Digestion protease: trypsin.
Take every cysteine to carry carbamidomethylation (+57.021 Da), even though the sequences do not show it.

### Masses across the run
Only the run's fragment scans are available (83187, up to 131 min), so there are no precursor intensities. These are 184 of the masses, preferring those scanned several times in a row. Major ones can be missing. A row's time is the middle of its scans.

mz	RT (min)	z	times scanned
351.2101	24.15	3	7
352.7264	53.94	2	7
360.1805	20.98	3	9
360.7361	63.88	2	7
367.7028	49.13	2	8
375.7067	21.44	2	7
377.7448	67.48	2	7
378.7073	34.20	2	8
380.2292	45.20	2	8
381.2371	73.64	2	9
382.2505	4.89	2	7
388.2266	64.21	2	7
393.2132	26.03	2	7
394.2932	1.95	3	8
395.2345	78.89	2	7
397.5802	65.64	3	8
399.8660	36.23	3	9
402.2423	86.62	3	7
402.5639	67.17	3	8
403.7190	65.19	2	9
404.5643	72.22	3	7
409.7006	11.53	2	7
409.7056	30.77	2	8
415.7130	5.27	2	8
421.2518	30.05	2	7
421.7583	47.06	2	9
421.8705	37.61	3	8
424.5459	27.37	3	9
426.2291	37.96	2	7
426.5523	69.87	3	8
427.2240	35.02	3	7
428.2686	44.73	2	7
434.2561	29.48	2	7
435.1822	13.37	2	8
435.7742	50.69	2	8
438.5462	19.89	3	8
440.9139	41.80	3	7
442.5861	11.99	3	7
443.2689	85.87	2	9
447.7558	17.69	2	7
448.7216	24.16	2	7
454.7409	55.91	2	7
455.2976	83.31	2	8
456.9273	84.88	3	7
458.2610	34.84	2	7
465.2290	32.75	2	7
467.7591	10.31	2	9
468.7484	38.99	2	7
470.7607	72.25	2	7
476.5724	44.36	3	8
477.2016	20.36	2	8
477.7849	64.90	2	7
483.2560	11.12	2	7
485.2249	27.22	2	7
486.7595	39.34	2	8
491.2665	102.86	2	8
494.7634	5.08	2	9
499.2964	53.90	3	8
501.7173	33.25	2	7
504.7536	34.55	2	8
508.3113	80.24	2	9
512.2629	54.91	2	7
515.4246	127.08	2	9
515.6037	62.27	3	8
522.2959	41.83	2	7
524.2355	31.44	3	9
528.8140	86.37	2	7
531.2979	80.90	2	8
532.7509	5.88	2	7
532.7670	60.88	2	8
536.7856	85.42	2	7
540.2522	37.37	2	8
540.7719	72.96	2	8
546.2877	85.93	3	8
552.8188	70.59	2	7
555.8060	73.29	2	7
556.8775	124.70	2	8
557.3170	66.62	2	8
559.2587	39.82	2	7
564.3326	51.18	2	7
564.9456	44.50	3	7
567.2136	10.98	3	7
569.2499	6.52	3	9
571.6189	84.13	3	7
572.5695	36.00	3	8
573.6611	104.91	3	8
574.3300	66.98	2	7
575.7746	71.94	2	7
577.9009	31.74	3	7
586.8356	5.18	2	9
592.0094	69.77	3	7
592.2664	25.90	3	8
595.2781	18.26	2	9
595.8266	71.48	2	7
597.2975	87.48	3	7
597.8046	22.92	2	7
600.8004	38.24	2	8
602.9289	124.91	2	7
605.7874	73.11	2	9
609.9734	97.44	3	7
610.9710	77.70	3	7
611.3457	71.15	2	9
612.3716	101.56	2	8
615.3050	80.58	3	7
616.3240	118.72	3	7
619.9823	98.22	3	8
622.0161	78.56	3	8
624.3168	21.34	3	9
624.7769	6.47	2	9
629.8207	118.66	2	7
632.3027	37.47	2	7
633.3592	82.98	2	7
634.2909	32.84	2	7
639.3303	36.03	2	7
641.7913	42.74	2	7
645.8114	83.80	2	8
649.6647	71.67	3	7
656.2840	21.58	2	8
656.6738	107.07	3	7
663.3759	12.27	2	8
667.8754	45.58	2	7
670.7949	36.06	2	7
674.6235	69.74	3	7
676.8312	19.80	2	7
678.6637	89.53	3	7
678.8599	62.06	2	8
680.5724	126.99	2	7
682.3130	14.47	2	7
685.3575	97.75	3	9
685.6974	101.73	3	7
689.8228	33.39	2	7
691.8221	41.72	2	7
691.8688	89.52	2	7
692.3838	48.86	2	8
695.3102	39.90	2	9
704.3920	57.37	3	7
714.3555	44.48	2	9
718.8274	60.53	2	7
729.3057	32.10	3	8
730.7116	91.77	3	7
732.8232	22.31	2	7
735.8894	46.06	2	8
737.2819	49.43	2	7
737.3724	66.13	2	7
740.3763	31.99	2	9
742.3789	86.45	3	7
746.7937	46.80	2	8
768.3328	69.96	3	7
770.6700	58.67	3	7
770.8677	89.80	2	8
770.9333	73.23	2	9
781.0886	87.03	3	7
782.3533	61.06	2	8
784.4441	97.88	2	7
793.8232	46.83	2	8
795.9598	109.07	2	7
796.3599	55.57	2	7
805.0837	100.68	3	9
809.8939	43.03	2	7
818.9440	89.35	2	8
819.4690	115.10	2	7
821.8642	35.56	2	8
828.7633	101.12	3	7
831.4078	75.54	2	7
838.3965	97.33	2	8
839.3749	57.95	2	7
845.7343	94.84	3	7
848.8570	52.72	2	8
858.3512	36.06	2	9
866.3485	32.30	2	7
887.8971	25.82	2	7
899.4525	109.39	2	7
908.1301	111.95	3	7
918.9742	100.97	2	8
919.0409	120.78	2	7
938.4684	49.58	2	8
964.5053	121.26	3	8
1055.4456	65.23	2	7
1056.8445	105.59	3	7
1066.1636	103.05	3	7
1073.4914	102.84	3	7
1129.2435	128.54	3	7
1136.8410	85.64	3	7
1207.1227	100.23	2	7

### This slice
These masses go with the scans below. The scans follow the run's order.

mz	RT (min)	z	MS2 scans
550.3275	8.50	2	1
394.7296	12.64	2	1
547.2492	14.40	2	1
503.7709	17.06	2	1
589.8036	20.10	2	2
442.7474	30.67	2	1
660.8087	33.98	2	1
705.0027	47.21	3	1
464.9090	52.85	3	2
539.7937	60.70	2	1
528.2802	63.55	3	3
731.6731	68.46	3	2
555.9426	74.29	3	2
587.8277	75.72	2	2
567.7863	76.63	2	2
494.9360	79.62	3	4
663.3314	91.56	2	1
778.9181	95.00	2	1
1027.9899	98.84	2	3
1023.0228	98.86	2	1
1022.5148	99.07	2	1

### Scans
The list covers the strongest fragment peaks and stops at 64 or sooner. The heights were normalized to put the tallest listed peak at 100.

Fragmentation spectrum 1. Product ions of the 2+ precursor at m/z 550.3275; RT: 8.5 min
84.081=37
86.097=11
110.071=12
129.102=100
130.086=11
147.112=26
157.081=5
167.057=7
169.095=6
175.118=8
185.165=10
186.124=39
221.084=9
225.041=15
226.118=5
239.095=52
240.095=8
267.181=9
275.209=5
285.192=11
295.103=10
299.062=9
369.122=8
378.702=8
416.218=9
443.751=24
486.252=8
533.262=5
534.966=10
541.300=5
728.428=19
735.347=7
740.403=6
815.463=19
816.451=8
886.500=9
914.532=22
Sequence: GKVSPELNKK (prob. 90%)
Interpreted peaks:
| m/z | ion |
|---|---|
| 129.102 | y(1)-H2O |
| 186.124 | b(2) |
| 84.081 | imm K-NH3 |
| 147.112 | y(1) |
| 914.532 | y(8) |
| 728.428 | y(6) |
| 815.463 | y(7) |
| 285.192 | b(3) |
| 86.097 | imm L/I |
| 130.086 | y(1)-NH3 |
| 267.181 | b(3)-H2O |
| 169.095 | b(2)-NH3 |
| 275.209 | y(2) |

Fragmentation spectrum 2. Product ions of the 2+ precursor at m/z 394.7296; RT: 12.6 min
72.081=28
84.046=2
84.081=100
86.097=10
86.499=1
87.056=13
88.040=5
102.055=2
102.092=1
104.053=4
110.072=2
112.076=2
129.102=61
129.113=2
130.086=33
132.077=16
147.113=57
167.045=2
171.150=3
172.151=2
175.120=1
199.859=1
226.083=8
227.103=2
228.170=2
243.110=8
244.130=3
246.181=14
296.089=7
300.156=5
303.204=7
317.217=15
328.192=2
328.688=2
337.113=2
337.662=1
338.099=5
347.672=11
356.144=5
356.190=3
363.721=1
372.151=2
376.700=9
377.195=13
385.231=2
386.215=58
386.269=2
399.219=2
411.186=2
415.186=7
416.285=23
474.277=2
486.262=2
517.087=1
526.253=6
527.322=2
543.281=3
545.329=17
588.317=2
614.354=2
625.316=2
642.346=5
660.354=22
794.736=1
Sequence: KDEIGVK (prob. 50%) / KDELGVK (prob. 50%)
The sequence fits with Ile and with Leu.
Interpreted peaks, assuming the first:
| m/z | ion |
|---|---|
| 84.081 | imm K-NH3 |
| 129.102 | y(1)-H2O |
| 386.215 | parent-NH3 2+ |
| 147.113 | y(1) |
| 130.086 | y(1)-NH3 |
| 72.081 | imm V |
| 416.285 | y(4) |
| 660.354 | y(6) |
| 545.329 | y(5) |
| 246.181 | y(2) |
| 86.097 | imm L/I |
| 303.204 | y(3) |
| 526.253 | b(5)-NH3 |
| 88.040 | imm D |
| 300.156 | internal EIG |
| 356.144 | b(3)-NH3 |
| 642.346 | b(6) |
| 244.130 | b(2) |
| 543.281 | b(5) |
| 486.262 | b(4) |
| 84.046 | imm E-H2O |
| 227.103 | b(2)-NH3 |
| 102.055 | imm E |
| 228.170 | y(2)-H2O |
| 614.354 | a(6) |
| 527.322 | y(5)-H2O |
| 625.316 | b(6)-NH3 |

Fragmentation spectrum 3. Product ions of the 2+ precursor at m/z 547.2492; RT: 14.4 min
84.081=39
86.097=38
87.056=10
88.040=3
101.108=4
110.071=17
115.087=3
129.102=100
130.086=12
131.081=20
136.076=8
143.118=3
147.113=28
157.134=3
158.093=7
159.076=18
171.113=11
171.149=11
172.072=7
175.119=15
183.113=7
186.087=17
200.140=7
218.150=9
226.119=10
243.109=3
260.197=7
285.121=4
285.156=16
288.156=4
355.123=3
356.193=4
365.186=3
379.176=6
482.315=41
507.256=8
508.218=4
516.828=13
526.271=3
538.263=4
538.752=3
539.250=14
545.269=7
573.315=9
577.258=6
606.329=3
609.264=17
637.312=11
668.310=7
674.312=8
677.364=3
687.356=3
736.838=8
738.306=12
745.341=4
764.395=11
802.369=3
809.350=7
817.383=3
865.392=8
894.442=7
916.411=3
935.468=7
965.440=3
Sequence: LGNAETEGM[Oxidation]R (prob. 99%)
Interpreted peaks:
| m/z | ion |
|---|---|
| 86.097 | imm L/I |
| 609.264 | y(5) |
| 285.156 | b(3) |
| 175.119 | y(1) |
| 738.306 | y(6) |
| 171.113 | b(2) |
| 87.056 | imm N |
| 674.312 | y(6)-CH4SO |
| 545.269 | y(5)-CH4SO |
| 158.093 | y(1)-NH3 |
| 809.350 | y(7) |
| 379.176 | y(3) |
| 356.193 | b(4) |
| 508.218 | y(4) |
| 243.109 | internal GNA |
| 916.411 | y(9)-CH4SO |
| 143.118 | a(2) |
Another precursor seems to contribute: SAGNSAQLM[Oxidation]AK (2+), giving y(1) 147.113, b(2) 159.076, y(2) 218.150, y(3) 365.186, y(5) 606.329, y(6) 677.364, y(7) 764.395, y(9) 935.468

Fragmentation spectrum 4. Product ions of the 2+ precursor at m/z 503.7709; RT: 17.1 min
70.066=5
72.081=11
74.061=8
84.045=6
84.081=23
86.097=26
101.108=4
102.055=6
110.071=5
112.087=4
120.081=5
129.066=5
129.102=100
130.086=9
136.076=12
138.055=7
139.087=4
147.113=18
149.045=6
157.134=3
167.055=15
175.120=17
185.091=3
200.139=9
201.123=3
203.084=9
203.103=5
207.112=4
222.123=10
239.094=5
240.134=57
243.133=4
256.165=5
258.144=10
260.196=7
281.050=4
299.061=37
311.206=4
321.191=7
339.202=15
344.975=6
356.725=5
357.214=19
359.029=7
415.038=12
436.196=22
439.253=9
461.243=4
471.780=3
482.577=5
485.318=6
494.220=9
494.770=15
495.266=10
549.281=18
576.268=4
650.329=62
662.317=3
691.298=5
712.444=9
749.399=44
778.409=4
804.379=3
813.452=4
Sequence: EKVTITCR (prob. 95%)
Interpreted peaks:
| m/z | ion |
|---|---|
| 650.329 | y(5) |
| 240.134 | b(2)-H2O |
| 749.399 | y(6) |
| 86.097 | imm L/I |
| 84.081 | imm K-NH3 |
| 436.196 | y(3) |
| 357.214 | b(3) |
| 549.281 | y(4) |
| 175.120 | y(1) |
| 494.770 | parent-H2O 2+ |
| 339.202 | b(3)-H2O |
| 72.081 | imm V |
| 258.144 | b(2) |
| 439.253 | y(7) 2+ |
| 74.061 | imm T |
| 84.045 | imm E-H2O |
| 102.055 | a(1) |
| 112.087 | imm R-NH3 |
| 101.108 | imm K |
| 201.123 | internal VT |

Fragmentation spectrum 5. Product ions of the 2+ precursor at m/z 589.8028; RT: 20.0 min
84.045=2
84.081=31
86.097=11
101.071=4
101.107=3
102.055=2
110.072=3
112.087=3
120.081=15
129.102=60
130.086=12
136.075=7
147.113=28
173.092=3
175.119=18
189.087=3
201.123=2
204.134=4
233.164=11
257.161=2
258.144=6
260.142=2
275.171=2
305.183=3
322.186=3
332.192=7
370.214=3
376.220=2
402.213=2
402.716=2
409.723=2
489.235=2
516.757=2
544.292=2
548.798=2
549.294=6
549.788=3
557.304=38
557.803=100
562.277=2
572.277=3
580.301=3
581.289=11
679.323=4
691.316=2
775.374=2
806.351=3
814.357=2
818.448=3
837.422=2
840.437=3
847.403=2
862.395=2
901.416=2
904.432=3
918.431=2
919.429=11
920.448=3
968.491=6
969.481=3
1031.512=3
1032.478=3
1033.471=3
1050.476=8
Sequence: FLDRM[Oxidation]PAGQK (prob. 98%)
Interpreted peaks:
| m/z | ion |
|---|---|
| 557.803 | parent-CH4SO 2+ |
| 129.102 | y(1)-H2O |
| 84.081 | imm K-NH3 |
| 147.113 | y(1) |
| 120.081 | imm F |
| 130.086 | y(1)-NH3 |
| 233.164 | a(2) |
| 86.097 | imm L/I |
| 581.289 | parent-NH3 2+ |
| 332.192 | y(3) |
| 968.491 | b(9)-CH4SO |
| 258.144 | y(2)-NH3 |
| 679.323 | b(5) |
| 101.071 | imm Q |
| 370.214 | y(7)-CH4SO 2+ |
| 904.432 | b(8) |
| 101.107 | imm K |
| 840.437 | b(8)-CH4SO |
| 112.087 | imm R-NH3 |
| 84.045 | imm Q-NH3 |
| 257.161 | y(2)-H2O |
| 901.416 | y(8)-NH3 |
| 402.213 | y(7) 2+ |
| 275.171 | y(2) |

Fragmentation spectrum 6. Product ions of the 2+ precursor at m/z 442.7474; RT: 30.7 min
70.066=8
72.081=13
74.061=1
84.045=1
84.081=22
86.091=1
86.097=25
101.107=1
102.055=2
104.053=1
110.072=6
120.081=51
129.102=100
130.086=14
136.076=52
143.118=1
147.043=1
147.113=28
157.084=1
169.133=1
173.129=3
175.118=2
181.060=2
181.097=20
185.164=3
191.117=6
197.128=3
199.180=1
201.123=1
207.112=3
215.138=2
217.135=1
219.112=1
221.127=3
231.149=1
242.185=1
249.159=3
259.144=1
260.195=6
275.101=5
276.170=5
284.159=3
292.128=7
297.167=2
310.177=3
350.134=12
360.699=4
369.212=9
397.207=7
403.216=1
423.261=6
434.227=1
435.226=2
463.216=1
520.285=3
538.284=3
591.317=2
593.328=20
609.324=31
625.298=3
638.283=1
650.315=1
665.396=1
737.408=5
Sequence: FKEGYIK (prob. 55%) / FKADLYK (prob. 15%) / another sequence or form (prob. 30%)
More than one sequence is compatible with the scan.
Interpreted peaks, assuming the first:
| m/z | ion |
|---|---|
| 129.102 | y(1)-H2O |
| 136.076 | imm Y |
| 120.081 | imm F |
| 609.324 | y(5) |
| 147.113 | y(1) |
| 86.097 | imm L/I |
| 84.081 | imm K-NH3 |
| 130.086 | y(1)-NH3 |
| 350.134 | internal EGY |
| 369.212 | y(6) 2+ |
| 423.261 | y(3) |
| 260.195 | y(2) |
| 276.170 | b(2) |
| 360.699 | y(6)-NH3 2+ |
| 625.298 | b(5) |
| 102.055 | imm E |
| 591.317 | y(5)-H2O |
| 463.216 | internal EGYI |
| 84.045 | imm E-H2O |
| 259.144 | b(2)-NH3 |
| 101.107 | imm K |
| 242.185 | y(2)-H2O |

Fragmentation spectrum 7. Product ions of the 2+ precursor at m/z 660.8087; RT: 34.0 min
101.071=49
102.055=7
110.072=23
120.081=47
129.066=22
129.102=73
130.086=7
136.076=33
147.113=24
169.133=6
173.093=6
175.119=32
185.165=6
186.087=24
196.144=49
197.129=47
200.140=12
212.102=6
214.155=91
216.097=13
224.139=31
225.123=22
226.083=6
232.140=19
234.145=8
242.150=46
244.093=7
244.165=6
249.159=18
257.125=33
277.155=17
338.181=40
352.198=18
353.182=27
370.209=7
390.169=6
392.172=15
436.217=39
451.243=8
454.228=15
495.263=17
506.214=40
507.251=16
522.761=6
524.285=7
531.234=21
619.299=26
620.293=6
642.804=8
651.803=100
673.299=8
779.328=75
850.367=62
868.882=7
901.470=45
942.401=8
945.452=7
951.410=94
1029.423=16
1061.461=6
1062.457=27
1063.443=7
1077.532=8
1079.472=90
Sequence: QIQTACINCGR (prob. 99%)
Interpreted peaks:
| m/z | ion |
|---|---|
| 651.803 | parent-H2O 2+ |
| 951.410 | y(8) |
| 214.155 | a(2) |
| 1079.472 | y(9) |
| 779.328 | y(6) |
| 850.367 | y(7) |
| 101.071 | a(1) |
| 242.150 | b(2) |
| 506.214 | y(4) |
| 175.119 | y(1) |
| 224.139 | b(2)-H2O |
| 353.182 | b(3)-NH3 |
| 619.299 | y(5) |
| 225.123 | b(2)-NH3 |
| 531.234 | y(9)-H2O 2+ |
| 232.140 | y(2) |
| 352.198 | b(3)-H2O |
| 392.172 | y(3) |
| 454.228 | b(4)-NH3 |
| 370.209 | b(3) |
| 524.285 | b(5)-H2O |
| 390.169 | y(6) 2+ |
| 1061.461 | y(9)-H2O |
| 173.093 | internal TA |

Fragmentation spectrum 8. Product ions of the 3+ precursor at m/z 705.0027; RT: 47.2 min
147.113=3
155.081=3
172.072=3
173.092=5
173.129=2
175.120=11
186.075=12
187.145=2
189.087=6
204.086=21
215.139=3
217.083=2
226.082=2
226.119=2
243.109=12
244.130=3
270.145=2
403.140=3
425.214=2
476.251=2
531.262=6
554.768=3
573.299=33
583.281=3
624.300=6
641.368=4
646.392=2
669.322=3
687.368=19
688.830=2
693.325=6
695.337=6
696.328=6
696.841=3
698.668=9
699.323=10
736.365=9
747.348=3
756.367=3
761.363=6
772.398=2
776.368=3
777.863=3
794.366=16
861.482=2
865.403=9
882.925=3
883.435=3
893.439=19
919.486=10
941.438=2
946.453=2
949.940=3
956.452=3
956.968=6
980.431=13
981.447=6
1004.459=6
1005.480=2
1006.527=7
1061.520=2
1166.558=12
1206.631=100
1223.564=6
Sequence: EAFDKNAIDKDEYPETAR picked at isotope +1 (prob. 99%)
Interpreted peaks:
| m/z | ion |
|---|---|
| 573.299 | y(5) |
| 980.431 | y(8) |
| 175.120 | y(1) |
| 698.668 | parent-H2O 3+ |
| 736.365 | y(6) |
| 865.403 | y(7) |
| 761.363 | y(13) 2+ |
| 1223.564 | y(10) |
| 1004.459 | b(9) |
| 624.300 | b(11) 2+ |
| 695.337 | y(12)-H2O 2+ |
| 173.092 | a(2) |
| 776.368 | b(7) |
| 956.452 | y(16) 2+ |
| 554.768 | y(9) 2+ |
| 882.925 | y(15) 2+ |
| 688.830 | b(12) 2+ |
| 476.251 | y(4) |

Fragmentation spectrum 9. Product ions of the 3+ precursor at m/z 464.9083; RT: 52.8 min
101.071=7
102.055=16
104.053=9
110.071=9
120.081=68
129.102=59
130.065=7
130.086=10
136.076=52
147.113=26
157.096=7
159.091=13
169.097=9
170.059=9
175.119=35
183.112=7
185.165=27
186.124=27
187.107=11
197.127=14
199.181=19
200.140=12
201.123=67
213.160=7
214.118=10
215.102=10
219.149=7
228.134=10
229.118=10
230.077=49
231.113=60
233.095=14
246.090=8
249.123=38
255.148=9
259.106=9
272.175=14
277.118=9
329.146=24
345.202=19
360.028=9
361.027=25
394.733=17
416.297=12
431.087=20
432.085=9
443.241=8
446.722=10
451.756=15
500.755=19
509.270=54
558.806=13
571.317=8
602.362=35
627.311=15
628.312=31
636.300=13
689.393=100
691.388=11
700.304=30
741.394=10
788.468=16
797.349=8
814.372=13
Sequence: EFVDNVSGEIKR (prob. 99%)
Interpreted peaks:
| m/z | ion |
|---|---|
| 689.393 | y(6) |
| 120.081 | imm F |
| 509.270 | y(9) 2+ |
| 249.123 | a(2) |
| 602.362 | y(5) |
| 175.119 | y(1) |
| 329.146 | internal VDN |
| 500.755 | y(9)-NH3 2+ |
| 345.202 | y(6) 2+ |
| 394.733 | y(7) 2+ |
| 102.055 | a(1) |
| 788.468 | y(7) |
| 451.756 | y(8) 2+ |
| 558.806 | y(10) 2+ |
| 200.140 | y(3)-NH3 2+ |
| 416.297 | y(3) |
| 277.118 | b(2) |
| 259.106 | b(2)-H2O |
| 443.241 | y(8)-NH3 2+ |

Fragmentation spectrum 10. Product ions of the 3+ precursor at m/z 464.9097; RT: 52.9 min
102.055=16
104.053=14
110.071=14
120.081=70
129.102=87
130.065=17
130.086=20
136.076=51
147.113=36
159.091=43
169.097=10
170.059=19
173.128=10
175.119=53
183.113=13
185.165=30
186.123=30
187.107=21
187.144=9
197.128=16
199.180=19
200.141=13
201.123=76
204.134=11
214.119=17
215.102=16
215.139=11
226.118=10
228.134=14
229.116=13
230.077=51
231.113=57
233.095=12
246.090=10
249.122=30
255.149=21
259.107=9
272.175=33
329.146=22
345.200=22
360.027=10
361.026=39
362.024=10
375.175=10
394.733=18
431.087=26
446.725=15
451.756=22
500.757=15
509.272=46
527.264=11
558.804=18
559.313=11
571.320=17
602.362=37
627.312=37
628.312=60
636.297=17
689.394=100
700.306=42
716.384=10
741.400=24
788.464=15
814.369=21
Same precursor as scan 9 and at about the same time. The peaks in common include that scan's y(5), y(6), y(6) 2+, y(7), y(7) 2+, y(8) 2+, y(9) 2+ and y(10) 2+.
Sequence: EFVDNVSGEIKR (prob. 99%)
Interpreted peaks:
| m/z | ion |
|---|---|
| 689.394 | y(6) |
| 120.081 | imm F |
| 175.119 | y(1) |
| 509.272 | y(9) 2+ |
| 602.362 | y(5) |
| 249.122 | a(2) |
| 329.146 | internal VDN |
| 451.756 | y(8) 2+ |
| 345.200 | y(6) 2+ |
| 394.733 | y(7) 2+ |
| 558.804 | y(10) 2+ |
| 102.055 | a(1) |
| 500.757 | y(9)-NH3 2+ |
| 788.464 | y(7) |
| 200.141 | y(3)-NH3 2+ |
| 259.107 | b(2)-H2O |

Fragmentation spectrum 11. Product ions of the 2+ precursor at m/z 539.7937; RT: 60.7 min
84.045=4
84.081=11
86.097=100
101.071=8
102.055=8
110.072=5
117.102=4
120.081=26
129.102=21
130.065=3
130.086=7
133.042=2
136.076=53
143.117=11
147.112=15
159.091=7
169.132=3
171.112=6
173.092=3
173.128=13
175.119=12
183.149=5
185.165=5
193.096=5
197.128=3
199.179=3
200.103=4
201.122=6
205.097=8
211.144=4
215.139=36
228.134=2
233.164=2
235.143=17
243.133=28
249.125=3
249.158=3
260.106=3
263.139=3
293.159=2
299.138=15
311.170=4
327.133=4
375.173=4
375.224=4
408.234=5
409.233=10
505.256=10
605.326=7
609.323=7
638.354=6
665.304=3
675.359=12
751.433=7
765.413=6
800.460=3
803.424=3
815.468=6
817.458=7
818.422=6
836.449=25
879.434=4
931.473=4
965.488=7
Sequence: IEAGVSFVEK (prob. 99%)
Interpreted peaks:
| m/z | ion |
|---|---|
| 86.097 | imm L/I |
| 215.139 | a(2) |
| 243.133 | b(2) |
| 120.081 | imm F |
| 836.449 | y(8) |
| 129.102 | y(1)-H2O |
| 147.112 | y(1) |
| 84.081 | imm K-NH3 |
| 102.055 | imm E |
| 965.488 | y(9) |
| 130.086 | y(1)-NH3 |
| 609.323 | y(5) |
| 765.413 | y(7) |
| 84.045 | imm E-H2O |
| 375.224 | y(3) |
| 803.424 | b(8) |
| 228.134 | internal AGV |

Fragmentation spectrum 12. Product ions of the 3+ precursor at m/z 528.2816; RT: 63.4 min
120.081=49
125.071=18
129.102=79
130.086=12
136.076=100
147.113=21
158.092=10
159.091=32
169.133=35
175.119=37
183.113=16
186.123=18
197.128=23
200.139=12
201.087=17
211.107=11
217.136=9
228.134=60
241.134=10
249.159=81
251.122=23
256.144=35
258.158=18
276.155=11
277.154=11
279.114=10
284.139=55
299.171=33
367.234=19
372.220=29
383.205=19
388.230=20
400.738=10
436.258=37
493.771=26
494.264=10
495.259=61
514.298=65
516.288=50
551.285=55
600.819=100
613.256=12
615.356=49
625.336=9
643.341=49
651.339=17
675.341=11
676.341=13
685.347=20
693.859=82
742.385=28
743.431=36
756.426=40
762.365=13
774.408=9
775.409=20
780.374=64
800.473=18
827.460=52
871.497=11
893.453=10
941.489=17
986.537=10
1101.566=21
Sequence: VPWVDDKGQVQVNV (prob. 99%)
Interpreted peaks:
| m/z | ion |
|---|---|
| 600.819 | y(11) 2+ |
| 693.859 | y(12) 2+ |
| 495.259 | y(13) 3+ |
| 551.285 | y(10) 2+ |
| 436.258 | y(8) 2+ |
| 169.133 | a(2) |
| 159.091 | imm W |
| 742.385 | y(13) 2+ |
| 493.771 | y(9) 2+ |
| 197.128 | b(2) |
| 1101.566 | y(10) |
| 685.347 | y(12)-NH3 2+ |
| 383.205 | b(3) |
| 871.497 | y(8) |
| 986.537 | y(9) |

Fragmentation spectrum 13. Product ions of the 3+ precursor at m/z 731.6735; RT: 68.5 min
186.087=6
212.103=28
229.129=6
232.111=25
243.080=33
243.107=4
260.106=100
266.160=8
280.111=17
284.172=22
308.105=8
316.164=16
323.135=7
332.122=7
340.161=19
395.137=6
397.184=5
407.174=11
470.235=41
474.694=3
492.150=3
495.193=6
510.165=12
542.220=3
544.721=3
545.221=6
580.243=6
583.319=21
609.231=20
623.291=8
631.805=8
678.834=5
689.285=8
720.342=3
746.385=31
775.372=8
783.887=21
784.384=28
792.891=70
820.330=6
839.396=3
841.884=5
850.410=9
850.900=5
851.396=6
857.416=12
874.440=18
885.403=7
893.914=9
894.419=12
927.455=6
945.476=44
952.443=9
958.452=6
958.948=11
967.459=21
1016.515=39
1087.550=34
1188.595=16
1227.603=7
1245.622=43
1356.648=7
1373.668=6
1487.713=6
Sequence: VCFSDPNQGTAAAQYIGEHK (prob. 99%)
Interpreted peaks:
| m/z | ion |
|---|---|
| 260.106 | b(2) |
| 792.891 | y(15) 2+ |
| 945.476 | y(8) |
| 1245.622 | y(12) |
| 470.235 | y(4) |
| 1016.515 | y(9) |
| 1087.550 | y(10) |
| 746.385 | y(6) |
| 784.384 | y(15)-NH3 2+ |
| 212.103 | internal PN |
| 232.111 | a(2) |
| 284.172 | y(2) |
| 583.319 | y(5) |
| 783.887 | y(15)-H2O 2+ |
| 967.459 | y(18) 2+ |
| 609.231 | b(5) |
| 340.161 | internal PNQ |
| 874.440 | y(7) |
| 280.111 | internal CF-CO |
| 1188.595 | y(11) |
| 894.419 | y(17) 2+ 13C |
| 857.416 | y(7)-NH3 |
| 510.165 | internal CFSD |
| 407.174 | b(3) |
| 958.948 | y(18)-NH3 2+ |
| 850.410 | y(16) 2+ |
| 893.914 | y(17) 2+ |
| 308.105 | internal CF |
| 266.160 | y(2)-H2O |
| 1227.603 | y(12)-H2O |
| 1356.648 | y(13)-NH3 |
| 885.403 | y(17)-NH3 2+ |
| 958.452 | y(18)-H2O 2+ |
| 186.087 | internal QG |
| 820.330 | b(7) |
| 1487.713 | y(14) |
| 395.137 | internal CFS |
| 1373.668 | y(13) |
| 397.184 | internal PNQG |
| 678.834 | y(13)-NH3 2+ |
| 841.884 | y(16)-NH3 2+ |
| 243.107 | internal NQ |

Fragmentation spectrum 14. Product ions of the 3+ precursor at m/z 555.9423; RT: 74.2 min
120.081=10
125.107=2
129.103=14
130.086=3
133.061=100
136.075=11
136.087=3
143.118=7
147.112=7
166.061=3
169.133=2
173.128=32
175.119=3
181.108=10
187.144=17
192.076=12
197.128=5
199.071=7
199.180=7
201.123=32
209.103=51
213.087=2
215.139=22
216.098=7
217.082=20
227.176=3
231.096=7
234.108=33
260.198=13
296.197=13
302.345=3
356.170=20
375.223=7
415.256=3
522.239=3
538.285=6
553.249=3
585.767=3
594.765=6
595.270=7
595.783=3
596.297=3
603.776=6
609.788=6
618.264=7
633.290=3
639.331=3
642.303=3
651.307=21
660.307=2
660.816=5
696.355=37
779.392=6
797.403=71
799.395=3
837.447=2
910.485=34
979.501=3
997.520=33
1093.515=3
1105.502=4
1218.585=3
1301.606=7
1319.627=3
Sequence: AHFFDKETELTITN (prob. 99%)
Interpreted peaks:
| m/z | ion |
|---|---|
| 133.061 | y(1) |
| 209.103 | b(2) |
| 234.108 | y(2) |
| 651.307 | b(11)-H2O 2+ |
| 217.082 | y(2)-NH3 |
| 356.170 | b(3) |
| 181.108 | a(2) |
| 120.081 | imm F |
| 216.098 | y(2)-H2O |
| 1301.606 | b(11)-H2O |
| 618.264 | b(5) |
| 609.788 | b(10) 2+ |
| 1105.502 | b(9) |
| 1319.627 | b(11) |
| 553.249 | b(9) 2+ |
| 1218.585 | b(10) |
| 660.307 | b(11) 2+ |
Another precursor seems to contribute: LSITGTYDLK (2+), giving y(1) 147.112, b(2) 201.123, y(2) 260.198, y(3) 375.223, b(4) 415.256, y(4) 538.285, y(5) 639.331, y(6) 696.355, y(7) 797.403, y(8) 910.485, y(9) 997.520

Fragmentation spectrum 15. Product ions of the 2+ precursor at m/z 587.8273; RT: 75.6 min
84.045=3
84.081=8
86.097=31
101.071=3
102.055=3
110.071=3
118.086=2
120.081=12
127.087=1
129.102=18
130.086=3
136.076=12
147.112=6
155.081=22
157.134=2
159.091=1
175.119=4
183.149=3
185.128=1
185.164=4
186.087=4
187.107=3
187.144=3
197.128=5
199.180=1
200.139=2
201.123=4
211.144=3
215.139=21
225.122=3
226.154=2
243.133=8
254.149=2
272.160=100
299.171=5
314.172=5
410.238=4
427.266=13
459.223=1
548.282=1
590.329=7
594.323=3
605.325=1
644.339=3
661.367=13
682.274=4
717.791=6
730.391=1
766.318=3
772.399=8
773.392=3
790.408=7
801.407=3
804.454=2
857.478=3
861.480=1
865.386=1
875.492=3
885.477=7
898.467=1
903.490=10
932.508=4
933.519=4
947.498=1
Sequence: ELAYKGQIPGV (prob. 99%)
Interpreted peaks:
| m/z | ion |
|---|---|
| 272.160 | y(3) |
| 86.097 | imm L/I |
| 155.081 | internal PG |
| 215.139 | a(2) |
| 427.266 | internal KGQI |
| 136.076 | imm Y |
| 903.490 | b(8) |
| 84.081 | imm K-NH3 |
| 243.133 | b(2) |
| 772.399 | b(7)-H2O |
| 790.408 | b(7) |
| 885.477 | b(8)-H2O |
| 299.171 | internal GQI |
| 314.172 | b(3) |
| 186.087 | internal GQ |
| 225.122 | b(2)-H2O |
| 84.045 | imm E-H2O |
| 875.492 | a(8) |
| 183.149 | internal IP-CO |
| 102.055 | a(1) |
| 644.339 | b(6)-H2O |
| 211.144 | internal IP |
| 101.071 | imm Q |
| 254.149 | y(3)-H2O |
| 157.134 | internal LA-CO |
| 118.086 | y(1) |
| 127.087 | internal PG-CO |
| 861.480 | y(8) |
| 185.128 | internal LA |
| 459.223 | b(4)-H2O |
| 605.325 | b(5) |

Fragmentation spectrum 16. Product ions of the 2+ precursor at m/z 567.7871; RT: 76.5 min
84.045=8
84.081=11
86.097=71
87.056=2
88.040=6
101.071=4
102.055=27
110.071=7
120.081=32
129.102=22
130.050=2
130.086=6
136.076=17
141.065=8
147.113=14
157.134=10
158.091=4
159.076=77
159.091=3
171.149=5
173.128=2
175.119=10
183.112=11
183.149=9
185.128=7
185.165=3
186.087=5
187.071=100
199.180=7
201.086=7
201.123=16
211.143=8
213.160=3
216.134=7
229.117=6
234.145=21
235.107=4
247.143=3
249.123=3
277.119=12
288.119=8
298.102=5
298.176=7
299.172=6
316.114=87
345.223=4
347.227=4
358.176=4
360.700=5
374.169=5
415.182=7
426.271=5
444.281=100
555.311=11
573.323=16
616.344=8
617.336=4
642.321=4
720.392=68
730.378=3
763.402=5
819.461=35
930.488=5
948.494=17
Sequence: DAEVFEPLSK (prob. 99%)
Interpreted peaks:
| m/z | ion |
|---|---|
| 187.071 | b(2) |
| 444.281 | y(4) |
| 316.114 | b(3) |
| 159.076 | a(2) |
| 86.097 | imm L/I |
| 720.392 | y(6) |
| 819.461 | y(7) |
| 120.081 | imm F |
| 102.055 | imm E |
| 129.102 | y(1)-H2O |
| 234.145 | y(2) |
| 948.494 | y(8) |
| 573.323 | y(5) |
| 201.123 | internal LS |
| 147.113 | y(1) |
| 277.119 | internal FE |
| 84.081 | imm K-NH3 |
| 555.311 | y(5)-H2O |
| 183.112 | internal LS-H2O |
| 183.149 | internal PL-CO |
| 84.045 | imm E-H2O |
| 288.119 | a(3) |
| 211.143 | internal PL |
| 415.182 | b(4) |
| 298.176 | internal PLS |
| 216.134 | y(2)-H2O |
| 201.086 | internal AE |
| 130.086 | y(1)-NH3 |
| 229.117 | internal EV |
| 88.040 | a(1) |
| 426.271 | y(4)-H2O |
| 360.700 | y(6) 2+ |
| 298.102 | b(3)-H2O |
| 374.169 | internal FEP |
| 930.488 | y(8)-H2O |
| 347.227 | y(3) |
| 247.143 | internal VF |
| 249.123 | internal FE-CO |
| 173.128 | internal LS-CO |

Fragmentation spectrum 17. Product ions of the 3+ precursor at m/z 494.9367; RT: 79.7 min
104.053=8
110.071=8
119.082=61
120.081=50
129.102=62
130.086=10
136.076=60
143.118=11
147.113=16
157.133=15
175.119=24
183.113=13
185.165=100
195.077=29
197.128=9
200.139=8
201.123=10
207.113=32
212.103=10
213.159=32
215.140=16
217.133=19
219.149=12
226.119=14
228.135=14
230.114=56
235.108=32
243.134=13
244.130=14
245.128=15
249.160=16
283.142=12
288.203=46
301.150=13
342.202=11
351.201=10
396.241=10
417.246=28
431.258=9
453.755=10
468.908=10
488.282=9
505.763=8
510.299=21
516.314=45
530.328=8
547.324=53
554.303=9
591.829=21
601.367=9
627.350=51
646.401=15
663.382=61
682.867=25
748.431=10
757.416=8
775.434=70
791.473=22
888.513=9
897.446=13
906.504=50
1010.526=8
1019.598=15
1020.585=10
Sequence: TQAYIDKFVELR (prob. 99%)
Interpreted peaks:
| m/z | ion |
|---|---|
| 663.382 | y(5) |
| 136.076 | imm Y |
| 230.114 | b(2) |
| 627.350 | y(10) 2+ |
| 906.504 | y(7) |
| 120.081 | imm F |
| 288.203 | y(2) |
| 516.314 | y(4) |
| 207.113 | internal AY-CO |
| 235.108 | internal AY |
| 417.246 | y(3) |
| 682.867 | y(11)-NH3 2+ |
| 175.119 | y(1) |
| 791.473 | y(6) |
| 510.299 | y(8) 2+ |
| 591.829 | y(9) 2+ |
| 215.140 | internal EL-CO |
| 1019.598 | y(8) |
| 244.130 | internal DK |
| 243.134 | internal EL |
| 301.150 | b(3) |
| 283.142 | b(3)-H2O |
| 342.202 | internal VEL |
| 212.103 | b(2)-H2O |
| 453.755 | y(7) 2+ |
| 396.241 | y(6) 2+ |

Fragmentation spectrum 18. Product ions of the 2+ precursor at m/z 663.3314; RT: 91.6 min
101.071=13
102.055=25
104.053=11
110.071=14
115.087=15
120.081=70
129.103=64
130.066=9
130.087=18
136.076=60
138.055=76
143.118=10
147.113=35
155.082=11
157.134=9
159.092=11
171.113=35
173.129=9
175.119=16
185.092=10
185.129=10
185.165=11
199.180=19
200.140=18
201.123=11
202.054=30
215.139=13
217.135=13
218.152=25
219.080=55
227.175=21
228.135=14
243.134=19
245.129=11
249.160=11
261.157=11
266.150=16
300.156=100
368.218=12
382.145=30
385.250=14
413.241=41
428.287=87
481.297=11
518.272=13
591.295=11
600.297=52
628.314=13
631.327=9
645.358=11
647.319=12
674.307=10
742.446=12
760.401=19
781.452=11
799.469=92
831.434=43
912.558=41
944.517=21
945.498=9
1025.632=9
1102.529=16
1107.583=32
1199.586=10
Sequence: AM[Oxidation]YLALENWAK (prob. 99%)
Interpreted peaks:
| m/z | ion |
|---|---|
| 129.103 | y(1)-H2O |
| 136.076 | imm Y |
| 219.080 | b(2) |
| 831.434 | y(7) |
| 147.113 | y(1) |
| 1107.583 | y(9) |
| 382.145 | b(3) |
| 218.152 | y(2) |
| 102.055 | imm E |
| 944.517 | y(8) |
| 760.401 | y(6) |
| 130.087 | y(1)-NH3 |
| 200.140 | y(2)-H2O |
| 518.272 | y(4) |
| 647.319 | y(5) |
| 155.082 | b(2)-CH4SO |
| 201.123 | y(2)-NH3 |
| 159.092 | imm W |
| 104.053 | imm M |

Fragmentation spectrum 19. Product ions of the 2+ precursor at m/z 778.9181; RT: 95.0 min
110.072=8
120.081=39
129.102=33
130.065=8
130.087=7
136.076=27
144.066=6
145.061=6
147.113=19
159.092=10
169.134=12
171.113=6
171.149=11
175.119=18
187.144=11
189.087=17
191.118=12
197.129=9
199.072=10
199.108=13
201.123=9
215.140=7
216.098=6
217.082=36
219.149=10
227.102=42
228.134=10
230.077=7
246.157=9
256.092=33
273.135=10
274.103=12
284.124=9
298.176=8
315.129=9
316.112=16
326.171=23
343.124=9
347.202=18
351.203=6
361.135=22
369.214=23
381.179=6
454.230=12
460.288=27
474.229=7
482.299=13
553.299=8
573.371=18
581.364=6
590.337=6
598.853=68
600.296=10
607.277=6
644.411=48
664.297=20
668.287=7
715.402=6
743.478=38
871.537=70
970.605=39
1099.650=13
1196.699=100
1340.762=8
Sequence: DTGSPEVQIAILSAR (prob. 99%)
Interpreted peaks:
| m/z | ion |
|---|---|
| 1196.699 | y(11) |
| 871.537 | y(8) |
| 598.853 | y(11) 2+ |
| 227.102 | internal PE |
| 970.605 | y(9) |
| 743.478 | y(7) |
| 217.082 | b(2) |
| 256.092 | b(3)-H2O |
| 326.171 | internal PEV |
| 361.135 | b(4) |
| 175.119 | y(1) |
| 189.087 | a(2) |
| 199.108 | internal PE-CO |
| 1099.650 | y(10) |
| 274.103 | b(3) |
| 454.230 | internal PEVQ |
| 199.072 | b(2)-H2O |
| 228.134 | internal VQ |
| 343.124 | b(4)-H2O |
| 246.157 | y(2) |
| 201.123 | internal LS |
| 1340.762 | y(13) |
| 668.287 | b(7)-H2O |
| 590.337 | y(11)-NH3 2+ |
| 145.061 | internal GS |

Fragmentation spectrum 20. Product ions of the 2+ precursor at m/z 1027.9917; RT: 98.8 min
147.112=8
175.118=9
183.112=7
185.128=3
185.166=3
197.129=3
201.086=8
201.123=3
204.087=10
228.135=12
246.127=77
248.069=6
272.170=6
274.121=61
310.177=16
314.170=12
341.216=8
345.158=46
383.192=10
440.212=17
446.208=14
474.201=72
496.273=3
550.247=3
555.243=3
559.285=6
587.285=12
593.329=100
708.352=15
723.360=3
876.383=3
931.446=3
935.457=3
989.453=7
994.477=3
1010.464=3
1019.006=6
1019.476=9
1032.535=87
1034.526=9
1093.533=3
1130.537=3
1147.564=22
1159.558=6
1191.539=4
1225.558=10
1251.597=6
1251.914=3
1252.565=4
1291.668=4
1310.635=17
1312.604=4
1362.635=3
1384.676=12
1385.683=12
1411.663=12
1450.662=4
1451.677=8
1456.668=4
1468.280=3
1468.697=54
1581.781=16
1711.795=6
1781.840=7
Sequence: CIAEIGTYDPNLDPSVYK (prob. 99%)
Interpreted peaks:
| m/z | ion |
|---|---|
| 593.329 | y(5) |
| 1032.535 | y(9) |
| 246.127 | a(2) |
| 474.201 | b(4) |
| 274.121 | b(2) |
| 1468.697 | y(13) |
| 345.158 | b(3) |
| 1147.564 | y(10) |
| 440.212 | internal DPNL |
| 1310.635 | y(11) |
| 1581.781 | y(14) |
| 310.177 | y(2) |
| 708.352 | y(6) |
| 446.208 | a(4) |
| 1411.663 | y(12) |
| 228.135 | internal NL |
| 587.285 | b(5) |
| 314.170 | internal IAE |
| 1019.476 | parent-NH3 2+ |
| 147.112 | y(1) |
| 1451.677 | y(13)-NH3 |
| 201.086 | internal AE |
| 1781.840 | y(16) |
| 1450.662 | y(13)-H2O |
| 185.128 | internal IA |
| 496.273 | y(4) |
| 1130.537 | y(10)-NH3 |

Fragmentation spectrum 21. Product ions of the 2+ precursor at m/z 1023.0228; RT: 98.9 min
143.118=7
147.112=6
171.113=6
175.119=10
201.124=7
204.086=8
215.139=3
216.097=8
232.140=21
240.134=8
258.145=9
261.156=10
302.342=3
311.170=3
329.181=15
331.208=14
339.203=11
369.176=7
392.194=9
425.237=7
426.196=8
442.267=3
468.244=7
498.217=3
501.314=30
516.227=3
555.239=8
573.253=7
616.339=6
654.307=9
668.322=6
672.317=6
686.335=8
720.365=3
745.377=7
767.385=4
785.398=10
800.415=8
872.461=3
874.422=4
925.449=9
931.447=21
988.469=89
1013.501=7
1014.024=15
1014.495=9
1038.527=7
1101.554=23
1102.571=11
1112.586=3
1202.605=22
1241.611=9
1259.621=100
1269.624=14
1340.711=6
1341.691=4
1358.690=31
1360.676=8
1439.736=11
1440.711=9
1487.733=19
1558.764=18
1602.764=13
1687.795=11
Sequence: GISVEAEVGTIGGEEDGIVGR picked at isotope +1 (prob. 90%)
Interpreted peaks:
| m/z | ion |
|---|---|
| 1259.621 | y(13) |
| 988.469 | y(10) |
| 1358.690 | y(14) |
| 501.314 | y(5) |
| 1101.554 | y(11) |
| 1202.605 | y(12) |
| 931.447 | y(9) |
| 232.140 | y(2) |
| 1487.733 | y(15) |
| 1558.764 | y(16) |
| 329.181 | internal GTIG |
| 331.208 | y(3) |
| 339.203 | b(4)-H2O |
| 175.119 | y(1) |
| 785.398 | b(8) |
| 1241.611 | y(13)-H2O |
| 258.145 | b(3) |
| 240.134 | b(3)-H2O |
| 686.335 | b(7) |
| 143.118 | a(2) |
| 201.124 | internal IS |
| 745.377 | y(7) |
| 468.244 | b(5)-H2O |
| 1013.501 | parent-H2O 2+ |
| 616.339 | y(6) |
| 668.322 | b(7)-H2O |
| 171.113 | b(2) |
| 874.422 | y(8) |
| 215.139 | internal TI |

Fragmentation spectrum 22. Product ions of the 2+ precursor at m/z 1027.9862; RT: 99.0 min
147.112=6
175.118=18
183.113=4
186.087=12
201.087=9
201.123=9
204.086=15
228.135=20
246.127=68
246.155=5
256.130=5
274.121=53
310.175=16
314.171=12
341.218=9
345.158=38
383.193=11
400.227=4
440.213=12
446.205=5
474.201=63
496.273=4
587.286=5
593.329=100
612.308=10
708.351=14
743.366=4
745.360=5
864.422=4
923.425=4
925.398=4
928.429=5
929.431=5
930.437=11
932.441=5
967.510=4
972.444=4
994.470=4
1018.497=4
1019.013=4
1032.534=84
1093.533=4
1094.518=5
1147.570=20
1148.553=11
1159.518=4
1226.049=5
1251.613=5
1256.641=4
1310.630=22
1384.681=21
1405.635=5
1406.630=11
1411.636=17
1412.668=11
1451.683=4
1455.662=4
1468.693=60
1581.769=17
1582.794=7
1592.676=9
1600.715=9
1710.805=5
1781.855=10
Same precursor as scan 20 and at about the same time. The peaks in common include scan 20's y(5), y(6), y(9), y(10), y(11), y(13), y(14) and y(16).
Sequence: CIAEIGTYDPNLDPSVYK (prob. 99%)
Interpreted peaks:
| m/z | ion |
|---|---|
| 593.329 | y(5) |
| 1032.534 | y(9) |
| 246.127 | a(2) |
| 474.201 | b(4) |
| 1468.693 | y(13) |
| 274.121 | b(2) |
| 345.158 | b(3) |
| 1310.630 | y(11) |
| 228.135 | internal NL |
| 1147.570 | y(10) |
| 1581.769 | y(14) |
| 310.175 | y(2) |
| 708.351 | y(6) |
| 314.171 | internal IAE |
| 440.213 | internal DPNL |
| 1781.855 | y(16) |
| 201.087 | internal AE |
| 147.112 | y(1) |
| 1710.805 | y(15) |
| 745.360 | b(7) |
| 446.205 | a(4) |
| 587.286 | b(5) |
| 496.273 | y(4) |

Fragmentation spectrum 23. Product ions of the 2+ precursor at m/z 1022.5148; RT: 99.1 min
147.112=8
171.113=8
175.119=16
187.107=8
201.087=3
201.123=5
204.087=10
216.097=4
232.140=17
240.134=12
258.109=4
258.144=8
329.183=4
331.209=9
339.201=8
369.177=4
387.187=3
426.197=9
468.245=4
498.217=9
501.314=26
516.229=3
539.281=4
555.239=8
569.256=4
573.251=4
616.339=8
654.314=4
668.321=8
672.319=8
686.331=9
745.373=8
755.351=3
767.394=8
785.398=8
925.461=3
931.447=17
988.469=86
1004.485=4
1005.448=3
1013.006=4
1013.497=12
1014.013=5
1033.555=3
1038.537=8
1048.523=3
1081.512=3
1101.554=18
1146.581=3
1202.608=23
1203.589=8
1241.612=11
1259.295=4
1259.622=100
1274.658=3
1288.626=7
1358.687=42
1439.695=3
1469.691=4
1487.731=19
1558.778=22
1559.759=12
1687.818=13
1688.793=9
Sequence: GISVEAEVGTIGGEEDGIVGR (prob. 99%)
Interpreted peaks:
| m/z | ion |
|---|---|
| 1259.622 | y(13) |
| 988.469 | y(10) |
| 1358.687 | y(14) |
| 501.314 | y(5) |
| 1202.608 | y(12) |
| 1558.778 | y(16) |
| 1487.731 | y(15) |
| 1101.554 | y(11) |
| 931.447 | y(9) |
| 232.140 | y(2) |
| 175.119 | y(1) |
| 1687.818 | y(17) |
| 240.134 | b(3)-H2O |
| 1241.612 | y(13)-H2O |
| 331.209 | y(3) |
| 686.331 | b(7) |
| 785.398 | b(8) |
| 258.144 | b(3) |
| 767.394 | b(8)-H2O |
| 171.113 | b(2) |
| 187.107 | internal SV |
| 1038.537 | b(11)-H2O |
| 339.201 | b(4)-H2O |
| 668.321 | b(7)-H2O |
| 616.339 | y(6) |
| 201.123 | internal IS |
| 329.183 | internal GTIG |
| 539.281 | b(6)-H2O |
| 468.245 | b(5)-H2O |
| 201.087 | internal EA |
| 925.461 | b(10)-H2O |
| 387.187 | internal SVEA |

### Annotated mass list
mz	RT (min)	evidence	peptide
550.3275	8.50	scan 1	GKVSPELNKK
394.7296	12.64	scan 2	KDEIGVK (I or L uncertain)
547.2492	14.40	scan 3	LGNAETEGM[Oxidation]R
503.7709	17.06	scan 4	EKVTITCR
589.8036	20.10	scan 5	FLDRM[Oxidation]PAGQK
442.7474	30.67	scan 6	FKEGYIK (uncertain)
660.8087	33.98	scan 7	QIQTACINCGR
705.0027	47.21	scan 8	EAFDKNAIDKDEYPETAR picked at isotope +1
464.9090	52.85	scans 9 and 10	EFVDNVSGEIKR
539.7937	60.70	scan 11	IEAGVSFVEK
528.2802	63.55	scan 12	VPWVDDKGQVQVNV
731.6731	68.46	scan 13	VCFSDPNQGTAAAQYIGEHK
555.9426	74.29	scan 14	AHFFDKETELTITN
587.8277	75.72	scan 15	ELAYKGQIPGV
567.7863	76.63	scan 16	DAEVFEPLSK
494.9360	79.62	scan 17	TQAYIDKFVELR
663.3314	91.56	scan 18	AM[Oxidation]YLALENWAK
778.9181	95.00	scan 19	DTGSPEVQIAILSAR
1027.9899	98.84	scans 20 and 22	CIAEIGTYDPNLDPSVYK
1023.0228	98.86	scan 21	GISVEAEVGTIGGEEDGIVGR picked at isotope +1
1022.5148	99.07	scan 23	GISVEAEVGTIGGEEDGIVGR